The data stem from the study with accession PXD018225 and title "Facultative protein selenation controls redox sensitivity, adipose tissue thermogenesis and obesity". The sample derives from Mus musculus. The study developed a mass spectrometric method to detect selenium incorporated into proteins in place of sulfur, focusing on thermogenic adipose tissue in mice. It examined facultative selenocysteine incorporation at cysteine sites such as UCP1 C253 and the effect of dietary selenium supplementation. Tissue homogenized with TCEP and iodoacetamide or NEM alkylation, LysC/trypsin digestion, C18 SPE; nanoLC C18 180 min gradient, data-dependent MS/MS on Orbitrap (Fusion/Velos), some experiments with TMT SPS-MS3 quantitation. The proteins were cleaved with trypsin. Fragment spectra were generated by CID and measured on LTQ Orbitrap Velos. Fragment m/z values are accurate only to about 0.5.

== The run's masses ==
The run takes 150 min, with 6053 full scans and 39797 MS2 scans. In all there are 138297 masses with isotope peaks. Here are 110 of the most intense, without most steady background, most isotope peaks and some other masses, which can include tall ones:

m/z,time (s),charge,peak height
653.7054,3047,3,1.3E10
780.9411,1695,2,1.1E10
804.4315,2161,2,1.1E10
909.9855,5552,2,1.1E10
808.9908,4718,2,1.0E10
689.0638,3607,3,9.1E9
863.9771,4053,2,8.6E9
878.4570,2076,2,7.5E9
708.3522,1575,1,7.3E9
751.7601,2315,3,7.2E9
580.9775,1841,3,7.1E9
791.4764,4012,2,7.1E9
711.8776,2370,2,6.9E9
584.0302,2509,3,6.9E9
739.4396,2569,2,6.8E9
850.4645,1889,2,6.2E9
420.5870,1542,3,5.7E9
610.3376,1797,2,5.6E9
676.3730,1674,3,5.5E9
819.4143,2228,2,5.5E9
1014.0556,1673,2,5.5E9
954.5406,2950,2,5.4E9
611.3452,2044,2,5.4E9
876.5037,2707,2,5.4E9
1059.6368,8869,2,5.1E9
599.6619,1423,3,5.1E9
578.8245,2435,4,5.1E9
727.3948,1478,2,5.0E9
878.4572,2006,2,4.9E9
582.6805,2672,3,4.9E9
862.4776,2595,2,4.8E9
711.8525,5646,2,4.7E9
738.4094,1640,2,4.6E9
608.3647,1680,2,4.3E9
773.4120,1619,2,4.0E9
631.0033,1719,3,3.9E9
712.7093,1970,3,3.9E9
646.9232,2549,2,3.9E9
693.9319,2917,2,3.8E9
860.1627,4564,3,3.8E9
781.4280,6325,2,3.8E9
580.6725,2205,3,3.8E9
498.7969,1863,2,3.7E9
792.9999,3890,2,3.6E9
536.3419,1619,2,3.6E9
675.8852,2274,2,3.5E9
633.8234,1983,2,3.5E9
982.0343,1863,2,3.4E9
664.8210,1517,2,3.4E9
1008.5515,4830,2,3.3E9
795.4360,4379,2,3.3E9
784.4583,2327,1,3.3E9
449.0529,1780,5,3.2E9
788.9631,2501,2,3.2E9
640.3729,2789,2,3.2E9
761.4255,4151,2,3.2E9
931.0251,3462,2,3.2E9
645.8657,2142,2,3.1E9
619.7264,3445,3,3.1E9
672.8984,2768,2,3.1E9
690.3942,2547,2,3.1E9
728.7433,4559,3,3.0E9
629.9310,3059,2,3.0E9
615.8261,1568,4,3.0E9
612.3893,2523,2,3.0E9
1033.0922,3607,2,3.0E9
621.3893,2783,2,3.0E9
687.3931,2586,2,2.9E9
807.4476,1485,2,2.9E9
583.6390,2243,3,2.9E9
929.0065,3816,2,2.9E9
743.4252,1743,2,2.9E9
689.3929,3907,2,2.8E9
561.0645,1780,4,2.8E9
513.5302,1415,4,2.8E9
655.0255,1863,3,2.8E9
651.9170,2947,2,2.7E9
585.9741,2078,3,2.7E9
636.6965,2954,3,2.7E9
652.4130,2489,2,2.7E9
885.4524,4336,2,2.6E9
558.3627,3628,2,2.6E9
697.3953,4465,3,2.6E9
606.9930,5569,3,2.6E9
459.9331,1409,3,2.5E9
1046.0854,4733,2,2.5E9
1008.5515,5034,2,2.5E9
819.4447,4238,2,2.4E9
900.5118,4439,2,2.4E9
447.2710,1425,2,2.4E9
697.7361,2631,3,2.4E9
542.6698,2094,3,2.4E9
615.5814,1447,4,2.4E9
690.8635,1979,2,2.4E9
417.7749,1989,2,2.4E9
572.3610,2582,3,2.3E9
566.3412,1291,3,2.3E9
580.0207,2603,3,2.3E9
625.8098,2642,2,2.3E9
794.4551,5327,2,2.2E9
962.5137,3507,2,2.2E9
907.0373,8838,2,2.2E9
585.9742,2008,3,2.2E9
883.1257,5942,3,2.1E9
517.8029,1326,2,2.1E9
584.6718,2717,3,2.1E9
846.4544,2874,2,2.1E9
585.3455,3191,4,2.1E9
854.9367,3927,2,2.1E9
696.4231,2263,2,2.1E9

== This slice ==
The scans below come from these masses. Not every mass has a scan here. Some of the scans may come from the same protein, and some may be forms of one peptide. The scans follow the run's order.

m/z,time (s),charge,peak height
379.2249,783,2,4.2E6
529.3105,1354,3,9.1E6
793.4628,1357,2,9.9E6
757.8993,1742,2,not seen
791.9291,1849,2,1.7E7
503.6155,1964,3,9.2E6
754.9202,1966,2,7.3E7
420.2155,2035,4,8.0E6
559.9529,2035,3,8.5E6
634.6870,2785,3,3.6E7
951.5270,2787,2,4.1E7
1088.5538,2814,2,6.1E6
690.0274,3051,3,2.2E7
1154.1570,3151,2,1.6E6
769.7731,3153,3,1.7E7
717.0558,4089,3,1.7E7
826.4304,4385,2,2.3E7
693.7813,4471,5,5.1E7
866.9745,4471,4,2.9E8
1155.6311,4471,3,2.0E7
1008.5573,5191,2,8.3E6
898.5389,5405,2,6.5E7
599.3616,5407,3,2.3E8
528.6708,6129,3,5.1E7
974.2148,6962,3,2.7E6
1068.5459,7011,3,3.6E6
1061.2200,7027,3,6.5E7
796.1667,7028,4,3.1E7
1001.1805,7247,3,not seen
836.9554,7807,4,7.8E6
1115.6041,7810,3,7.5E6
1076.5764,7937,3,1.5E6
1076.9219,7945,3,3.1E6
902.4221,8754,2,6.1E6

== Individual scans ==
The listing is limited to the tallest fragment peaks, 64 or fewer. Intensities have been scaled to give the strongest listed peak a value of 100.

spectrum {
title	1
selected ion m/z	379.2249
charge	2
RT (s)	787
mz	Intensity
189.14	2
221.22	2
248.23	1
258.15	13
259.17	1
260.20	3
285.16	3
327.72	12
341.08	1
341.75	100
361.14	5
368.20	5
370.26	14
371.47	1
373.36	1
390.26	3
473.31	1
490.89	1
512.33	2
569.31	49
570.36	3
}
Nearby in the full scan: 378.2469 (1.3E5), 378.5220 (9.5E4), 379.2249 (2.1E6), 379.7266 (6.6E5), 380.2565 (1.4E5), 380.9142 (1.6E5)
Candidate peptides: no confident match

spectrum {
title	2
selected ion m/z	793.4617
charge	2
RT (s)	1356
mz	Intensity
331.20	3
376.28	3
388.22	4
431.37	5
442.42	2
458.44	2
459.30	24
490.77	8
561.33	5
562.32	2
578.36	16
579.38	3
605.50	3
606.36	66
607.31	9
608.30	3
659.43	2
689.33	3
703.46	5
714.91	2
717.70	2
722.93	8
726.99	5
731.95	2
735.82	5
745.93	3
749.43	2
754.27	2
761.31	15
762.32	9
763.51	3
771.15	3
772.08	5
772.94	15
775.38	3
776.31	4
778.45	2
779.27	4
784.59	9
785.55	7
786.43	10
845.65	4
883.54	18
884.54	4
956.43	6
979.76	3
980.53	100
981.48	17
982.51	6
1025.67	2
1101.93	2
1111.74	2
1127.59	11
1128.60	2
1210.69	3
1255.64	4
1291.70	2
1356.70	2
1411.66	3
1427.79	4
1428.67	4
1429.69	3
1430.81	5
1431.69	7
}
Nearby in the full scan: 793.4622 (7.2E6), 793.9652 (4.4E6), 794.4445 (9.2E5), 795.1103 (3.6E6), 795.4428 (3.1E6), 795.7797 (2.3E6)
Candidate peptides:
1) [+229.1629]-TGAFPPPQGQK[+229.1629] (prob. 99%)
Source protein: Acyl-CoA:lysophosphatidylglycerol acyltransferase 1 (Lpgat1, Q91YX5)
Annotated peaks: 376.28: y1, 561.33: y3, 689.33: y4, 786.43: y5, 883.54: y6, 980.53: y7, 490.77: y7 2+, 1127.59: y8, 1255.64: y10, 331.20: b1, 388.22: b2, 459.30: b3, 606.36: b4, 703.46: b5, 1025.67: b8, 1210.69: b10, 431.37: a3, 578.36: a4, 784.59: precursor-H2O 2+, 562.32: y3 M+1, 607.31: b4 M+1, 884.54: y6 M+1, 981.48: y7 M+1, 1128.60: y8 M+1

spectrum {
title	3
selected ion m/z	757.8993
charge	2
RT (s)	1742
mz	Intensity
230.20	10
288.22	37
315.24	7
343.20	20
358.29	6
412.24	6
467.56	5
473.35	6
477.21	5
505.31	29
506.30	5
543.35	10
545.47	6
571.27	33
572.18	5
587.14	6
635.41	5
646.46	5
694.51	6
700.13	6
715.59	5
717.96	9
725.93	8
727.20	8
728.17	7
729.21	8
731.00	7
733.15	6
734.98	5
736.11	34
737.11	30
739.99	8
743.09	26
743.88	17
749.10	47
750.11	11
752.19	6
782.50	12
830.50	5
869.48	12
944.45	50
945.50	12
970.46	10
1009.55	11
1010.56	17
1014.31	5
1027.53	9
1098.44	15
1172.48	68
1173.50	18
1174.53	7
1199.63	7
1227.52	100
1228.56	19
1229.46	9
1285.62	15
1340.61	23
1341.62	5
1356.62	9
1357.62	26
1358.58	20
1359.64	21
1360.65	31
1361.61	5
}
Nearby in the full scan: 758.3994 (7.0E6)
Candidate peptides:
1) [+229.1629]-LC[+125.0477]PNSTGAEIR (prob. 99%)
Source protein: 26S proteasome regulatory subunit 7 (Psmc2, P46471)
Annotated peaks: 288.22: y2, 646.46: y6, 944.45: y9, 1172.48: y10, 343.20: b1, 571.27: b2, 782.50: b4, 869.48: b5, 970.46: b6, 1027.53: b7, 1098.44: b8, 1227.52: b9, 1340.61: b10, 358.29: y7-H2O 2+, 830.50: y8-NH3, 1009.55: b7-H2O, 315.24: a1, 543.35: a2, 1199.63: a9, 749.10: precursor-H2O 2+, 572.18: b2 M+1, 945.50: y9 M+1, 1173.50: y10 M+1, 1228.56: b9 M+1, 1341.62: b10 M+1

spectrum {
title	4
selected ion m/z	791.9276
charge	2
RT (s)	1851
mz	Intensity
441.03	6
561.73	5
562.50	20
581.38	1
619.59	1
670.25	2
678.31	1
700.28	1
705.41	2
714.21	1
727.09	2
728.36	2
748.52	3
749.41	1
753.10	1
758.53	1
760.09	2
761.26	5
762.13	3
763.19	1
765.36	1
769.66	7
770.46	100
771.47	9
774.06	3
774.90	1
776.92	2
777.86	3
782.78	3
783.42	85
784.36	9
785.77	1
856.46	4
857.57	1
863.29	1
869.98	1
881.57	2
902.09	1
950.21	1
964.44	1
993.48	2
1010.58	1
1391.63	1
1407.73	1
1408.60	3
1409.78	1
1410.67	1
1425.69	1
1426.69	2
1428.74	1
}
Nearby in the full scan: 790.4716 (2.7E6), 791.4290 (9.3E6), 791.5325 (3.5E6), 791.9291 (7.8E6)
Candidate peptides: not identified

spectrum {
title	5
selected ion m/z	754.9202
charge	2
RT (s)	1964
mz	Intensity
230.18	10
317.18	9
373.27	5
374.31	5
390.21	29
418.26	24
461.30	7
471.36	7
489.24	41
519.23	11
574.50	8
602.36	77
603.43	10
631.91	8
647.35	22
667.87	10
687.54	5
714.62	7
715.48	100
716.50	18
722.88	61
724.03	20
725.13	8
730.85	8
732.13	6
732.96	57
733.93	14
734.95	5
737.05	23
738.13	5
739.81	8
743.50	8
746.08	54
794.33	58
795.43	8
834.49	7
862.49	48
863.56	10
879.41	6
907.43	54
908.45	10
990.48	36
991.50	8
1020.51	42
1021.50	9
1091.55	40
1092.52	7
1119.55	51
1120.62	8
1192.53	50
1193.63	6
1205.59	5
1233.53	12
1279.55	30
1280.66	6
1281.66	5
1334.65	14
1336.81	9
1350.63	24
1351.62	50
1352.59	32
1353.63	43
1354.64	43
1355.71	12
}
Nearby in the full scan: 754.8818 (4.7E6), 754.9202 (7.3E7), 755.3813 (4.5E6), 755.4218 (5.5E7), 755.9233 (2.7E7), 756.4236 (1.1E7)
Candidate peptides:
1) [+229.1629]-STALLFQENTR (prob. 99%)
Source protein: 4-hydroxybenzoate polyprenyltransferase, mitochondrial (Coq2, Q66JT7)
Annotated peaks: 519.23: y4, 647.35: y5, 794.33: y6, 907.43: y7, 1020.51: y8, 1091.55: y9, 1192.53: y10, 317.18: b1, 418.26: b2, 489.24: b3, 602.36: b4, 715.48: b5, 862.49: b6, 990.48: b7, 1119.55: b8, 1233.53: b9, 1334.65: b10, 373.27: y3-NH3, 471.36: b3-H2O, 461.30: a3, 687.54: a5, 834.49: a6, 1205.59: a9, 390.21: y3 or a2, 746.08: precursor-H2O 2+, 603.43: b4 M+1, 716.50: b5 M+1, 795.43: y6 M+1, 863.56: b6 M+1, 908.45: y7 M+1, 991.50: b7 M+1, 1021.50: y8 M+1, 1092.52: y9 M+1, 1120.62: b8 M+1, 1193.63: y10 M+1

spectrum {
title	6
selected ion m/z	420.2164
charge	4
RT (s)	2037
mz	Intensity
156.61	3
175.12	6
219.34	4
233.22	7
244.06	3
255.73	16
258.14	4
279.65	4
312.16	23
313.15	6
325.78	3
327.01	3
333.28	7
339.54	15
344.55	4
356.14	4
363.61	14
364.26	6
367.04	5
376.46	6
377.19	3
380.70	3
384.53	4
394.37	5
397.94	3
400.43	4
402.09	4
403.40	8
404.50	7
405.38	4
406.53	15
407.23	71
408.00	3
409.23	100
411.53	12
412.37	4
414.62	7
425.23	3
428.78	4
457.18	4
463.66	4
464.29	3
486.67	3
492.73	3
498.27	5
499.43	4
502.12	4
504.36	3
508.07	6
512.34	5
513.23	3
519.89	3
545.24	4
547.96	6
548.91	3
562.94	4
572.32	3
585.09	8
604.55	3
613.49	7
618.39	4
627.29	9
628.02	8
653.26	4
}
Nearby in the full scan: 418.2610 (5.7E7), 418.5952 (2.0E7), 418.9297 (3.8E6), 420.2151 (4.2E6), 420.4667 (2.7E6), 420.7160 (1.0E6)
Candidate peptides:
1) [+229.1629]-SFSNSSSFGVHHR (prob. 85%)
Source protein: Zinc finger protein 691 (Znf691, Q3TDE8)
Annotated peaks: 175.12: y1, 312.16: y2

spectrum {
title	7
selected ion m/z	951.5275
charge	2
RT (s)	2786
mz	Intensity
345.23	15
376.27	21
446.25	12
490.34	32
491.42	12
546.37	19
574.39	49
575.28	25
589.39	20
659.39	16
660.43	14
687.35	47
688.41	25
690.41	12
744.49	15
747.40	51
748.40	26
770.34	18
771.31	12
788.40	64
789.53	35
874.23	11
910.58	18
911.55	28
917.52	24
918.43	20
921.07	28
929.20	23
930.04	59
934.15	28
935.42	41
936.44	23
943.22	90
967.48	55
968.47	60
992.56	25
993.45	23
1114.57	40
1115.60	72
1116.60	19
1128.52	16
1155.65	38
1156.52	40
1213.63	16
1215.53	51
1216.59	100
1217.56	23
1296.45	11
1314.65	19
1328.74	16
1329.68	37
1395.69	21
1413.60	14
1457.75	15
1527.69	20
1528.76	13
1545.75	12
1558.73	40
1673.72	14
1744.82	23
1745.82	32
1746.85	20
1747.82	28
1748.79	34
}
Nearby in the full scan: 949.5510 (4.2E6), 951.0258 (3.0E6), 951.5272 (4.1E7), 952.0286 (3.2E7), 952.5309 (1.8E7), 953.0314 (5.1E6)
Candidate peptides:
1) [+229.1629]-DTQLTFGYGTVNK[+229.1629] (prob. 99%)
Source protein: Transmembrane protein 104 (Tmem104, Q3TB48)
Annotated peaks: 376.27: y1, 490.34: y2, 589.39: y3, 690.41: y4, 747.40: y5, 910.58: y6, 967.48: y7, 1114.57: y8, 1215.53: y9, 1328.74: y10, 345.23: b1, 446.25: b2, 574.39: b3, 687.35: b4, 788.40: b5, 935.42: b6, 992.56: b7, 1155.65: b8, 917.52: b6-H2O, 1395.69: b11-NH3, 546.37: a3, 659.39: a4, 770.34: b5-H2O or y12-H2O 2+, 491.42: y2 M+1, 688.41: b4 M+1, 748.40: y5 M+1, 789.53: b5 M+1, 936.44: b6 M+1

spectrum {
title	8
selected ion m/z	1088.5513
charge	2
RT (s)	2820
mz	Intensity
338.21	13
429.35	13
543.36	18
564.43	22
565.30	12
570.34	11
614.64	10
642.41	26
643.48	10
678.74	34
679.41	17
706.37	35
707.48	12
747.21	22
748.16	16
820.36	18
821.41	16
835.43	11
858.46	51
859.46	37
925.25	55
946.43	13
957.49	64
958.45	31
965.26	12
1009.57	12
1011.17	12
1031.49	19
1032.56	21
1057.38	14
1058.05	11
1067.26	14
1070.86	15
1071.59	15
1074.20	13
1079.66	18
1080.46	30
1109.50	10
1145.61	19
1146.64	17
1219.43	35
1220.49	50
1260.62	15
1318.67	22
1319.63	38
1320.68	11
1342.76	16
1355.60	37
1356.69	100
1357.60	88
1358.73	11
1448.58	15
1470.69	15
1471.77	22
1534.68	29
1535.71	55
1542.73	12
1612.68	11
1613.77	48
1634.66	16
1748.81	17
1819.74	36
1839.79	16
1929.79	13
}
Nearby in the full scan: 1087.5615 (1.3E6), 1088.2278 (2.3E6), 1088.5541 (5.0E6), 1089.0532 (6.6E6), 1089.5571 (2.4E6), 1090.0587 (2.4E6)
Candidate peptides:
1) [+229.1629]-QANVSEVMGPVEAAPEYR (prob. 99%)
Source protein: U4/U6 small nuclear ribonucleoprotein Prp31 (Prpf31, Q8CCF0)
Annotated peaks: 338.21: y2, 564.43: y4, 706.37: y6, 835.43: y7, 1031.49: y9, 1219.43: y11, 1318.67: y12, 1534.68: y14, 429.35: b2, 543.36: b3, 642.41: b4, 858.46: b6, 957.49: b7, 1145.61: b9, 1470.69: b12, 1612.68: b14, 1071.59: b8-NH3, 1079.66: precursor-H2O 2+, 1080.46: precursor-NH3 2+, 643.48: b4 M+1, 707.48: y6 M+1, 958.45: b7 M+1, 1146.64: b9 M+1

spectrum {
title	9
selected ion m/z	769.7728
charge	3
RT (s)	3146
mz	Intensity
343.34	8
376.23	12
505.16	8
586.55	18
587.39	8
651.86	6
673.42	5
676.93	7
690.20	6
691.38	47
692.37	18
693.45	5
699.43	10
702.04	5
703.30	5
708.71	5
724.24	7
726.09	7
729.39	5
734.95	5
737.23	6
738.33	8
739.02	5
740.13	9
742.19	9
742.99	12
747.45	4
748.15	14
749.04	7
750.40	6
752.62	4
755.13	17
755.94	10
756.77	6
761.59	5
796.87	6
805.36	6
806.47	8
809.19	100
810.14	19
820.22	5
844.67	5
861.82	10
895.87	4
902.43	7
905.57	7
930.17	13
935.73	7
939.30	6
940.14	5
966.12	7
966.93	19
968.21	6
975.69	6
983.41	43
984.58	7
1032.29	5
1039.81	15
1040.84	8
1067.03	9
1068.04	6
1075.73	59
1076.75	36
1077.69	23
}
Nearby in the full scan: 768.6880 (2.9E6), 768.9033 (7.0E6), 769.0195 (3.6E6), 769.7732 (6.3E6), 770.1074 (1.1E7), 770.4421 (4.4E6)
Candidate peptides:
1) [+229.1629]-ISGVIGPYRETVDSVEK[+229.1629] (prob. 99%)
Source protein: Laminin subunit beta-1 (Lamb1, P02469)
Annotated peaks: 376.23: y1, 691.38: y4, 806.47: y5, 905.57: y6, 861.82: y13 2+, 983.41: y16 2+, 343.34: b1, 699.43: b5, 702.04: b11 2+, 809.19: b13 2+, 966.93: b16 2+, 673.42: y4-H2O, 692.37: y4 M+1

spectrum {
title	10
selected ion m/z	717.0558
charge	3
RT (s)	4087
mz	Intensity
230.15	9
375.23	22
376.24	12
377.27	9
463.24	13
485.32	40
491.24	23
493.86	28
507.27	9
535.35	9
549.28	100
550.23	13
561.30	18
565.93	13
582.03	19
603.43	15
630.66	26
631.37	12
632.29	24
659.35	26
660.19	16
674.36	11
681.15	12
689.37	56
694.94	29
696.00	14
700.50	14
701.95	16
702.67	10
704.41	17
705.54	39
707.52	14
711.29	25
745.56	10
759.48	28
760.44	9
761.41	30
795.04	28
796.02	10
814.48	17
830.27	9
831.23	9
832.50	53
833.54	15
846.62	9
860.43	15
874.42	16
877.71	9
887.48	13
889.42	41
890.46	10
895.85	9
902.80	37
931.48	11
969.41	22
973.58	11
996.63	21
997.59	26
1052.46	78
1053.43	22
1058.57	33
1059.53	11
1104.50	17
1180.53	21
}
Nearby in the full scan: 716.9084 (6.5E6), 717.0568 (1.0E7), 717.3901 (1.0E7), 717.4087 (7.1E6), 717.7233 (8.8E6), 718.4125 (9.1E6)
Candidate peptides:
1) [+229.1629]-FLLTQHQYQEAMAALR (prob. 99%)
Source protein: Solute carrier family 2, facilitated glucose transporter member 8 (Slc2a8, Q9JIF3)
Annotated peaks: 561.30: y5, 632.29: y6, 761.41: y7, 889.42: y8, 1052.46: y9, 1180.53: y10, 659.35: y11 2+, 603.43: b3, 704.41: b4, 832.50: b5, 485.32: b6 2+, 549.28: b7 2+, 694.94: b9 2+, 759.48: b10 2+, 795.04: b11 2+, 860.43: b12 2+, 895.85: b13 2+, 931.48: b14 2+, 814.48: b5-H2O, 711.29: precursor-H2O 3+, 833.54: b5 M+1, 890.46: y8 M+1, 1053.43: y9 M+1

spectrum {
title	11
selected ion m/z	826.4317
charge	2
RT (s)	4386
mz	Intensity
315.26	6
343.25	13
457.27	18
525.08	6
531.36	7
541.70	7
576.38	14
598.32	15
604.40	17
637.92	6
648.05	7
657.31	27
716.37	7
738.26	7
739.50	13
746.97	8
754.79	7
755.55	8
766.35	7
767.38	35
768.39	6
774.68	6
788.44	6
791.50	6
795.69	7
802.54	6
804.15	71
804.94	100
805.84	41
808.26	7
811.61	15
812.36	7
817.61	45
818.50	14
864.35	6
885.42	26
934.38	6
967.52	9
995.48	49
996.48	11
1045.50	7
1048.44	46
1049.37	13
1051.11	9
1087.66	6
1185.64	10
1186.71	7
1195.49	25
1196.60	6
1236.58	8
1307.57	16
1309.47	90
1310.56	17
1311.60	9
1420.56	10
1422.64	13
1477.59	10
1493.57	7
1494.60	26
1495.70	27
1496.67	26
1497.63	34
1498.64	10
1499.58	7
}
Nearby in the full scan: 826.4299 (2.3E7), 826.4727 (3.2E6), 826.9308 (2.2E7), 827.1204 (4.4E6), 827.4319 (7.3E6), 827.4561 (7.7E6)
Candidate peptides:
1) [+229.1629]-INFYC[+125.0477]PGSALGR (prob. 99%)
Source protein: FACT complex subunit SPT16 (Supt16h, Q920B9)
Annotated peaks: 657.31: y7, 885.42: y8, 1048.44: y9, 1195.49: y10, 598.32: y10 2+, 1309.47: y11, 343.25: b1, 457.27: b2, 604.40: b3, 767.38: b4, 995.48: b5, 1236.58: b8, 1307.57: b9, 1420.56: b10, 1477.59: b11, 315.26: a1, 576.38: a3, 967.52: a5, 817.61: precursor-H2O 2+, 768.39: b4 M+1, 996.48: b5 M+1, 1049.37: y9 M+1, 1196.60: y10 M+1, 1310.56: y11 M+1

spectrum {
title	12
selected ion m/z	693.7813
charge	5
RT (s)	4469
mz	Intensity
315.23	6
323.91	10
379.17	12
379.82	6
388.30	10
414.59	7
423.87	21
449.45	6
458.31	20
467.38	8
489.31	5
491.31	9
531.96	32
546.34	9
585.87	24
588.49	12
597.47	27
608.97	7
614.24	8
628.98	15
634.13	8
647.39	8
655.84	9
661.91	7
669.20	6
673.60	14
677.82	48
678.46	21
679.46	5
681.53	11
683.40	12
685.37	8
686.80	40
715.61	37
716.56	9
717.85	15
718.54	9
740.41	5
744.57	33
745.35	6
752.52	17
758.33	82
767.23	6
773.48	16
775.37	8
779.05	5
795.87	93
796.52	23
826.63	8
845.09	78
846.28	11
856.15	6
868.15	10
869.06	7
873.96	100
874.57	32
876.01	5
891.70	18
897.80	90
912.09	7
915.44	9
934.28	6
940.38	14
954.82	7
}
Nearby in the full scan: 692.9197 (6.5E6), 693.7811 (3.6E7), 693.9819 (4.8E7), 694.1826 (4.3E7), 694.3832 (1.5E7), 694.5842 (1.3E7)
Candidate peptides:
1) [+229.1629]-GTTGTQASFLQLFEGDHQK[+229.1629]VEQLDK[+229.1629] (prob. 99%)
Source protein: Adenylosuccinate lyase (Adsl, P54822)
Annotated peaks: 491.31: y2, 628.98: y12 3+, 677.82: y13 3+, 715.61: y14 3+, 795.87: y16 3+, 845.09: y17 3+, 873.96: y18 3+, 897.80: y19 3+, 940.38: y20 3+, 388.30: b2, 489.31: b3, 546.34: b4, 647.39: b5, 775.37: b6, 717.85: b12 2+, 856.15: b14 2+, 915.44: b8-H2O, 758.33: y15 3+ or b6-NH3

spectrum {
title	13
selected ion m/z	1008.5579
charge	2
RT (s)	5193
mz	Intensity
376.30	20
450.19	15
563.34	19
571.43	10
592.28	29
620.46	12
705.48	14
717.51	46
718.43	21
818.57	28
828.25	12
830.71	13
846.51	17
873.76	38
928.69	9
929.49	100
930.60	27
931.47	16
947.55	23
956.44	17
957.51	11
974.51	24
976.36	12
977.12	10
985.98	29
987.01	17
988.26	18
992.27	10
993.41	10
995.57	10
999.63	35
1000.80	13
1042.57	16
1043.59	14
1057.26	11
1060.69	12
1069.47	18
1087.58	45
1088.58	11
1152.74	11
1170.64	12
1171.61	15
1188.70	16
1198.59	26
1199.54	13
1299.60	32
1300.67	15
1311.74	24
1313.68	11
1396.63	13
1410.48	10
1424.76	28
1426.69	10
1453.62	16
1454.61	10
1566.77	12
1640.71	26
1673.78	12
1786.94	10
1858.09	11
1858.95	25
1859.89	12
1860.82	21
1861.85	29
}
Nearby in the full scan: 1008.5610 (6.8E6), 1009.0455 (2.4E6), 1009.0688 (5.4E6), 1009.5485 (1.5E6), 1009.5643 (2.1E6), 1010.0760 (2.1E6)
Candidate peptides:
1) [+229.1629]-LC[+125.0477]QEQLELLSEK[+229.1629] (prob. 95%)
Source protein: Caspase activity and apoptosis inhibitor 1 (Caap1, Q8VDY9)
Annotated peaks: 376.30: y1, 592.28: y3, 705.48: y4, 818.57: y5, 947.55: y6, 1060.69: y7, 1188.70: y8, 1673.78: y11, 571.43: b2, 828.25: b4, 956.44: b5, 1069.47: b6, 1198.59: b7, 1311.74: b8, 1424.76: b9, 1640.71: b11, 1042.57: y7-H2O, 1171.61: y8-NH3, 1170.64: y8-H2O or a7, 999.63: precursor-H2O 2+, 957.51: b5 M+1, 1199.54: b7 M+1

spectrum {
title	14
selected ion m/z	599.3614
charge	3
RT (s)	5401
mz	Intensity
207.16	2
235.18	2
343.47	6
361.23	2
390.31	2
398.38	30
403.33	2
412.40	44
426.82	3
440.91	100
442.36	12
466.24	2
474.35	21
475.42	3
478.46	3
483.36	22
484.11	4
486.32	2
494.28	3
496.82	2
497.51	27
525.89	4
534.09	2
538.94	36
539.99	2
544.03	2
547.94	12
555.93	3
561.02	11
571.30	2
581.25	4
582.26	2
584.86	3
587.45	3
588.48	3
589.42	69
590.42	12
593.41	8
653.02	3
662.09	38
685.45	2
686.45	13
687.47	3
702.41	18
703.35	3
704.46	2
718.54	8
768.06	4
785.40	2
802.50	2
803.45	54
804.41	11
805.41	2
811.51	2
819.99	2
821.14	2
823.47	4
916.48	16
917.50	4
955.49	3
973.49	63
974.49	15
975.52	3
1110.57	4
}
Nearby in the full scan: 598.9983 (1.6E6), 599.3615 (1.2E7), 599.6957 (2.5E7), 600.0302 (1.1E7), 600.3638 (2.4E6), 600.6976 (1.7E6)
Candidate peptides:
1) [+229.1629]-IVFPHGITLDLVSR (prob. 99%)
Source protein: Prolow-density lipoprotein receptor-related protein 1 (Lrp1, Q91ZX7)
Annotated peaks: 361.23: y3, 474.35: y4, 702.41: y6, 803.45: y7, 916.48: y8, 973.49: y9, 1110.57: y10, 555.93: y10 2+, 442.36: b2, 686.45: b4, 823.47: b5, 412.40: b5 2+, 440.91: b6 2+, 497.51: b7 2+, 547.94: b8 2+, 662.09: b10 2+, 768.06: b12 2+, 538.94: b8-H2O 2+, 802.50: b13-H2O 2+, 589.42: b3 or y5, 593.41: precursor-H2O 3+, 475.42: y4 M+1, 687.47: b4 M+1, 703.35: y6 M+1, 804.41: y7 M+1, 917.50: y8 M+1, 974.49: y9 M+1

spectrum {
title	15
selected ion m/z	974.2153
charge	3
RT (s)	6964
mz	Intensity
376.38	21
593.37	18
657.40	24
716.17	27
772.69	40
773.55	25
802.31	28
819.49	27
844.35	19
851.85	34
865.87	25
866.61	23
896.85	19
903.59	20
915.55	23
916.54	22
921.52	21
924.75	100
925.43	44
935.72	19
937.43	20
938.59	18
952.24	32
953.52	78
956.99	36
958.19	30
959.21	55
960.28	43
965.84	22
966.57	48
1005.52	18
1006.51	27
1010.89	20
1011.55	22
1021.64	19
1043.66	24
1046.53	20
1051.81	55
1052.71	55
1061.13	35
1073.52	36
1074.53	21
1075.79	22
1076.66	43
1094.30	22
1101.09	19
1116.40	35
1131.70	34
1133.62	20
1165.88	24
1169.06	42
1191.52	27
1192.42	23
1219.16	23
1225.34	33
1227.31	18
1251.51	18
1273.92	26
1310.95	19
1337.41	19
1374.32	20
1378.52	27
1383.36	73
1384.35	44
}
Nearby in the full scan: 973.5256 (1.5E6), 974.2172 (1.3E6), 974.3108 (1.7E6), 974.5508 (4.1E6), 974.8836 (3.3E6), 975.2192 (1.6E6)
Candidate peptides:
1) [+229.1629]-ATALAIMGDK[+229.1629]LWWADQVSEK[+229.1629] (prob. 99%)
Source protein: Prolow-density lipoprotein receptor-related protein 1 (Lrp1, Q91ZX7)
Annotated peaks: 376.38: y1, 819.49: y5, 1005.52: y7, 1191.52: y8, 924.75: y11 2+, 1010.89: y13 2+, 1310.95: y19 2+, 657.40: b5, 1073.52: b9, 716.17: b10 2+, 772.69: b11 2+, 865.87: b12 2+, 1051.81: b15 2+, 1074.53: b9 M+1, 1192.42: y8 M+1

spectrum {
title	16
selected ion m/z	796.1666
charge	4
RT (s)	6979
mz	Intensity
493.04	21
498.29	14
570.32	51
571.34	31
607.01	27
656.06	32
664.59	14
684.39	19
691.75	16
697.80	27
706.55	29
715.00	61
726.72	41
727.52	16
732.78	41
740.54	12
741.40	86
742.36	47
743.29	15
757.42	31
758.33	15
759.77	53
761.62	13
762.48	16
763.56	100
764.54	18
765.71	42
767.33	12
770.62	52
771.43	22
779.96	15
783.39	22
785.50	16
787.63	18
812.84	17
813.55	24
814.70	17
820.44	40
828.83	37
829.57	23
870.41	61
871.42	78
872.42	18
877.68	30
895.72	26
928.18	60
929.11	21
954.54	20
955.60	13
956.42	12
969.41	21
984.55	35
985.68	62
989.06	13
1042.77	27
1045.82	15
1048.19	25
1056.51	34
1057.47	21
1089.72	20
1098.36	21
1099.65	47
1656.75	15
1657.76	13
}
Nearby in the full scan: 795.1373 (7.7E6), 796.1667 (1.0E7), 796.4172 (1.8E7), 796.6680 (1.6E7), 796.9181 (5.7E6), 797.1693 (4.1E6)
Candidate peptides:
1) [+229.1629]-LDLWNLNNDTEVPTASISVEGNPALNR (prob. 99%)
Source protein: Cytoplasmic dynein 1 intermediate chain 2 (Dync1i2, O88487)
Annotated peaks: 570.32: y5, 684.39: y6, 741.40: y7, 870.41: y8, 969.41: y9, 1056.51: y10, 715.00: y14 2+, 763.56: y15 2+, 812.84: y16 2+, 985.68: y19 2+, 1042.77: y20 2+, 1099.65: y21 2+, 757.42: b4, 871.42: b5, 984.55: b6, 1656.75: b12, 954.54: b15-H2O 2+, 877.68: y17 2+ or b13 2+, 928.18: y18 2+ or b14 2+, 742.36: y7 M+1, 758.33: b4 M+1, 872.42: b5 M+1, 1057.47: y10 M+1, 1657.76: b12 M+1

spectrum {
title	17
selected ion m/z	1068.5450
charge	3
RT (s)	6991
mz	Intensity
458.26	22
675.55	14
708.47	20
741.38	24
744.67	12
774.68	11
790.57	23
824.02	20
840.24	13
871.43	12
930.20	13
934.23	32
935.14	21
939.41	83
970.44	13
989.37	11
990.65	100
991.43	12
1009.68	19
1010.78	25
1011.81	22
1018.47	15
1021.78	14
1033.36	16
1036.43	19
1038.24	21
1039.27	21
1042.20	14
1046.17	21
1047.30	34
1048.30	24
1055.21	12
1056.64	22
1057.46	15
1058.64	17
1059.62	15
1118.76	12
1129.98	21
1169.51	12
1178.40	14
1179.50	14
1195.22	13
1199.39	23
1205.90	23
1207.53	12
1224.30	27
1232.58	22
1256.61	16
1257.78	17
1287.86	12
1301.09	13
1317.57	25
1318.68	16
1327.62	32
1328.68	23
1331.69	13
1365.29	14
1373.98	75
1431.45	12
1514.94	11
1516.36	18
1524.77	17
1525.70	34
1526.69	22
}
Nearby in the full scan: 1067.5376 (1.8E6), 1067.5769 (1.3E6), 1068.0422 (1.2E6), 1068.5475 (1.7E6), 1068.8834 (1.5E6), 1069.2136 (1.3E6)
Candidate peptides: none found

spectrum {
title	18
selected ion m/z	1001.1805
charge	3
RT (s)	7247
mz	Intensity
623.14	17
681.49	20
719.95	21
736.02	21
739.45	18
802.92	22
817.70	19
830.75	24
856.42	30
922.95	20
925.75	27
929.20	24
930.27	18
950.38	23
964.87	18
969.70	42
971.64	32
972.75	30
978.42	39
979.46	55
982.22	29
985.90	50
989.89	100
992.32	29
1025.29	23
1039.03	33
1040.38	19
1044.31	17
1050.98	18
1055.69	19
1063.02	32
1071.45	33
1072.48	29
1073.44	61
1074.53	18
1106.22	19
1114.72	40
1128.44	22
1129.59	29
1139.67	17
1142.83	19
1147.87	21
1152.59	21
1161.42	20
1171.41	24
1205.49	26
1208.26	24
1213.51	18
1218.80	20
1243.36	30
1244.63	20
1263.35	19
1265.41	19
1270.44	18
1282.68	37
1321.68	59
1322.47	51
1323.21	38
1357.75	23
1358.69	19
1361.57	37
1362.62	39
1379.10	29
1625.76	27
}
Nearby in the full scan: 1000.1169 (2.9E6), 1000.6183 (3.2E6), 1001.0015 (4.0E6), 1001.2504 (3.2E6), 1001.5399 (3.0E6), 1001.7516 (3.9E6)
Candidate peptides: no confident match

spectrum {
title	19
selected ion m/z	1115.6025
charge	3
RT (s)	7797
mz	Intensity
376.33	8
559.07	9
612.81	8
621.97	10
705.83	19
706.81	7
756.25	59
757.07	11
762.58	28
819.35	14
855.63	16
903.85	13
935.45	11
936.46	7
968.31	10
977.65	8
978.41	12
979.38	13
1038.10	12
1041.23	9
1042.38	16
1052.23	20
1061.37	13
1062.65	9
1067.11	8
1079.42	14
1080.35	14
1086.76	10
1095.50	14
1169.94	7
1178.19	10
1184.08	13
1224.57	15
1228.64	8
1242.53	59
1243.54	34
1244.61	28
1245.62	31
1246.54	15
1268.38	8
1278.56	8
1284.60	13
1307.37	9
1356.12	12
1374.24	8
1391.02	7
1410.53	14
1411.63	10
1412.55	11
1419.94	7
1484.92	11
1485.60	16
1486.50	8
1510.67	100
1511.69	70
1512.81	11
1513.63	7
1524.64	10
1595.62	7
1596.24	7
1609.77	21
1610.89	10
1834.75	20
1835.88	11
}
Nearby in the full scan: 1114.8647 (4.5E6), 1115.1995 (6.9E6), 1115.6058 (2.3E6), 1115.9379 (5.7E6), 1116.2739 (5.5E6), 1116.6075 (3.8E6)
Candidate peptides:
1) [+229.1629]-YELC[+125.0477]DTYPALLVVPANIPDEELK[+229.1629]R (prob. 90%)
Source protein: Phosphatidylinositol-3,5-bisphosphate 3-phosphatase MTMR2 (Mtmr2, Q9Z2D1)
Annotated peaks: 1228.64: y8, 1510.67: y11, 1609.77: y12, 968.31: y15 2+, 1052.23: y17 2+, 756.25: y18 3+, 1184.08: y19 2+, 1356.12: y21 2+, 1412.55: y22 2+, 978.41: b5, 1079.42: b6, 1242.53: b7, 1410.53: b9, 705.83: b9 2+, 1834.75: b13, 1061.37: b6-H2O, 1243.54: b7 M+1, 1411.63: b9 M+1, 1511.69: y11 M+1, 1610.89: y12 M+1, 1835.88: b13 M+1

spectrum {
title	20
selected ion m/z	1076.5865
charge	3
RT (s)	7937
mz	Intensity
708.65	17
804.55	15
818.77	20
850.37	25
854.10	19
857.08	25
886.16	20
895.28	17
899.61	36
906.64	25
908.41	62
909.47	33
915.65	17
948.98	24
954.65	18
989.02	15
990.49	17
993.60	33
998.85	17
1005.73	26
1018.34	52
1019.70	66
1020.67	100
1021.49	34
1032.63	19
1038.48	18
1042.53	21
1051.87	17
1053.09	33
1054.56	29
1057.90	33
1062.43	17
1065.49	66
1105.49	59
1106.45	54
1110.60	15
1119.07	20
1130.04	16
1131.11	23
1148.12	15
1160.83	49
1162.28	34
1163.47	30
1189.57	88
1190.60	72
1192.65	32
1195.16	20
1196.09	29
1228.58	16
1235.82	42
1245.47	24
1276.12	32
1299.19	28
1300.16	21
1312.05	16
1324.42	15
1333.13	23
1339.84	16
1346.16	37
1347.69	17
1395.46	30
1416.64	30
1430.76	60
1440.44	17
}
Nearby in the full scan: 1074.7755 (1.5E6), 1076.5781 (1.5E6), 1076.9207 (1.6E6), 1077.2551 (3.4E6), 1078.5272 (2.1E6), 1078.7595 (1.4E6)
Candidate peptides:
1) [+229.1629]-GAVEGPPAPALPC[+125.0477]PISPTLSPLPEAAAPPR (prob. 90%)
Source protein: Unconventional myosin-IXb (Myo9b, Q9QY06)
Annotated peaks: 1018.34: y10, 1105.49: y11, 1416.64: y14, 1160.83: y22 2+, 1196.09: y23 2+, 908.41: b8, 1189.57: b11, 906.64: b16 2+, 1005.73: b18 2+, 1430.76: b27 2+, 1053.09: b19-H2O 2+, 909.47: b8 M+1, 1190.60: b11 M+1

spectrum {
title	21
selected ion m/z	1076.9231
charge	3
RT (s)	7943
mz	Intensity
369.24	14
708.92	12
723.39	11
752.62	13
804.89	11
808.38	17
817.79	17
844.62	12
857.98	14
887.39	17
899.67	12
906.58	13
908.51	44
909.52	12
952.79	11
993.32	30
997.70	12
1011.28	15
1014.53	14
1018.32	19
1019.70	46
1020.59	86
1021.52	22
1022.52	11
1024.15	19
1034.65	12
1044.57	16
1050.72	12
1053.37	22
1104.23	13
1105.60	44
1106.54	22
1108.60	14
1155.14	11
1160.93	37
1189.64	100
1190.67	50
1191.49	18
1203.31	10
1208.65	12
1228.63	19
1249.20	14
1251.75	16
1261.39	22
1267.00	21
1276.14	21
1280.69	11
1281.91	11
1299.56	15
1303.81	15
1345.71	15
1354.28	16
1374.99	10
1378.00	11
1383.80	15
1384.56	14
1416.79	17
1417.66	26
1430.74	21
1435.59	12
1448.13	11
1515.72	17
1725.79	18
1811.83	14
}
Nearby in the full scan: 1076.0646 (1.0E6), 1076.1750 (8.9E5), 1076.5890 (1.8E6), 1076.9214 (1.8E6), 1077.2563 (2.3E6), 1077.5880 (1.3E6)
Candidate peptides:
1) [+229.1629]-GAVEGPPAPALPC[+125.0477]PISPTLSPLPEAAAPPR selected as M+1 (prob. 90%)
Source protein: Unconventional myosin-IXb (Myo9b, Q9QY06)
Annotated peaks: 369.24: y3, 808.38: y8, 1105.60: y11, 1416.79: y14, 708.92: y14 2+, 752.62: y15 2+, 857.98: y17 2+, 1019.70: y19 2+, 1160.93: y22 2+, 908.51: b8, 1189.64: b11, 1811.83: b16, 906.58: b16 2+, 1430.74: b27 2+, 909.52: b8 M+1, 1106.54: y11 M+1, 1190.67: b11 M+1

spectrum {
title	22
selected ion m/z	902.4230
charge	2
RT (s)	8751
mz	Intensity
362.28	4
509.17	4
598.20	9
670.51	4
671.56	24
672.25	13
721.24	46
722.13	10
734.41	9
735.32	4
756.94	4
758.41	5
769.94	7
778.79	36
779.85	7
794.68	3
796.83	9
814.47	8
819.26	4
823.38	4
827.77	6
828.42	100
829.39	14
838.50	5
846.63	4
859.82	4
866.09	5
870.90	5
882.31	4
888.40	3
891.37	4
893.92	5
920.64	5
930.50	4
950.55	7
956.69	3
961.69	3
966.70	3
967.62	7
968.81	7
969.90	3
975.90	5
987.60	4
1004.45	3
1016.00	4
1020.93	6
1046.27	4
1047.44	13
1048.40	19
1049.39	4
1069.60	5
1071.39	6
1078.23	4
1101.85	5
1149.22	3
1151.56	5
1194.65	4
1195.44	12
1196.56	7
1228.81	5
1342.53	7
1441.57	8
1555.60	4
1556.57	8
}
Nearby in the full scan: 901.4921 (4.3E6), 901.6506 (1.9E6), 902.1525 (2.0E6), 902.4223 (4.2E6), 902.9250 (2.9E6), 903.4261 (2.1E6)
Candidate peptides:
1) [+229.1629]-MAMGNPSEFFVDVM (prob. 75%)
Source protein: Segment polarity protein dishevelled homolog DVL-2 (Dvl2, Q60838) (or a close relative), if the peptide is right
Annotated peaks: 734.41: b5, 1047.44: b8, 1194.65: b9, 1555.60: b12, 814.47: b6-NH3, 735.32: b5 M+1

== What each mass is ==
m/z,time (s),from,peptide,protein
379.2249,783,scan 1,unknown,-
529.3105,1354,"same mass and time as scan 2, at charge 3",[+229.1629]-TGAFPPPQGQK[+229.1629],Lpgat1
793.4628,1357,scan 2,[+229.1629]-TGAFPPPQGQK[+229.1629],Lpgat1
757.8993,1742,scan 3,[+229.1629]-LC[+125.0477]PNSTGAEIR,Psmc2
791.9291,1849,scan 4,unknown,-
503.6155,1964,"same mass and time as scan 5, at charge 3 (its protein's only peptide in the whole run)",[+229.1629]-STALLFQENTR,Coq2 (rests on one peptide)
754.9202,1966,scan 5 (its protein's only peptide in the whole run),[+229.1629]-STALLFQENTR,Coq2 (rests on one peptide)
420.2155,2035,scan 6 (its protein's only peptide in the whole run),[+229.1629]-SFSNSSSFGVHHR,Znf691 (rests on one peptide)
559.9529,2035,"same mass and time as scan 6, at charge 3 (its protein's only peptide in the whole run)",[+229.1629]-SFSNSSSFGVHHR,Znf691 (rests on one peptide)
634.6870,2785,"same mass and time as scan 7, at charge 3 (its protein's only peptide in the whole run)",[+229.1629]-DTQLTFGYGTVNK[+229.1629],Tmem104 (rests on one peptide)
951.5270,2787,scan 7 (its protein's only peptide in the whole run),[+229.1629]-DTQLTFGYGTVNK[+229.1629],Tmem104 (rests on one peptide)
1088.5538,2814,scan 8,[+229.1629]-QANVSEVMGPVEAAPEYR,Prpf31
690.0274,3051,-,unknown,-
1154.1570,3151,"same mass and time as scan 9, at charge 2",[+229.1629]-ISGVIGPYRETVDSVEK[+229.1629],Lamb1
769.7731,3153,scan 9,[+229.1629]-ISGVIGPYRETVDSVEK[+229.1629],Lamb1
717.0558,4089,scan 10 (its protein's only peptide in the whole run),[+229.1629]-FLLTQHQYQEAMAALR,Slc2a8 (rests on one peptide)
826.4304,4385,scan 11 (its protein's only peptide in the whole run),[+229.1629]-INFYC[+125.0477]PGSALGR,Supt16h (rests on one peptide)
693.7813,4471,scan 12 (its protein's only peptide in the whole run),[+229.1629]-GTTGTQASFLQLFEGDHQK[+229.1629]VEQLDK[+229.1629],Adsl (rests on one peptide)
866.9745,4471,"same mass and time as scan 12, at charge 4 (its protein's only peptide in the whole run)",[+229.1629]-GTTGTQASFLQLFEGDHQK[+229.1629]VEQLDK[+229.1629],Adsl (rests on one peptide)
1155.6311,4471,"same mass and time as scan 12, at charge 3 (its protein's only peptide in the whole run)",[+229.1629]-GTTGTQASFLQLFEGDHQK[+229.1629]VEQLDK[+229.1629],Adsl (rests on one peptide)
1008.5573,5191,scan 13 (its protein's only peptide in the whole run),[+229.1629]-LC[+125.0477]QEQLELLSEK[+229.1629],Caap1 (rests on one peptide)
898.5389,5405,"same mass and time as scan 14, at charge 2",[+229.1629]-IVFPHGITLDLVSR,Lrp1
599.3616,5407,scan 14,[+229.1629]-IVFPHGITLDLVSR,Lrp1
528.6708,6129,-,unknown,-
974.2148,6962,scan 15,[+229.1629]-ATALAIMGDK[+229.1629]LWWADQVSEK[+229.1629],Lrp1
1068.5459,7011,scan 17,unknown,-
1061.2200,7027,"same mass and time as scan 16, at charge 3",[+229.1629]-LDLWNLNNDTEVPTASISVEGNPALNR,Dync1i2
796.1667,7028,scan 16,[+229.1629]-LDLWNLNNDTEVPTASISVEGNPALNR,Dync1i2
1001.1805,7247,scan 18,unknown,-
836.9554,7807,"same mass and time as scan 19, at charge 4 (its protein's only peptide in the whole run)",[+229.1629]-YELC[+125.0477]DTYPALLVVPANIPDEELK[+229.1629]R,Mtmr2 (rests on one peptide)
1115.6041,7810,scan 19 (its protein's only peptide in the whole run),[+229.1629]-YELC[+125.0477]DTYPALLVVPANIPDEELK[+229.1629]R,Mtmr2 (rests on one peptide)
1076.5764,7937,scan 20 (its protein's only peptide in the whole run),[+229.1629]-GAVEGPPAPALPC[+125.0477]PISPTLSPLPEAAAPPR,Myo9b (rests on one peptide)
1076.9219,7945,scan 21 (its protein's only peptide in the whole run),[+229.1629]-GAVEGPPAPALPC[+125.0477]PISPTLSPLPEAAAPPR selected as M+1,Myo9b (rests on one peptide)
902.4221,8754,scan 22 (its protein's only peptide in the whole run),[+229.1629]-MAMGNPSEFFVDVM (uncertain),"Dvl2 (or a close relative), if the peptide is right (rests on one peptide)"

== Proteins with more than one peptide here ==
- Scans 14 and 15: 2 peptides of Prolow-density lipoprotein receptor-related protein 1 (Lrp1, Q91ZX7). These scans cover residues 367-380 and 1790-1809 of its 4545 residues.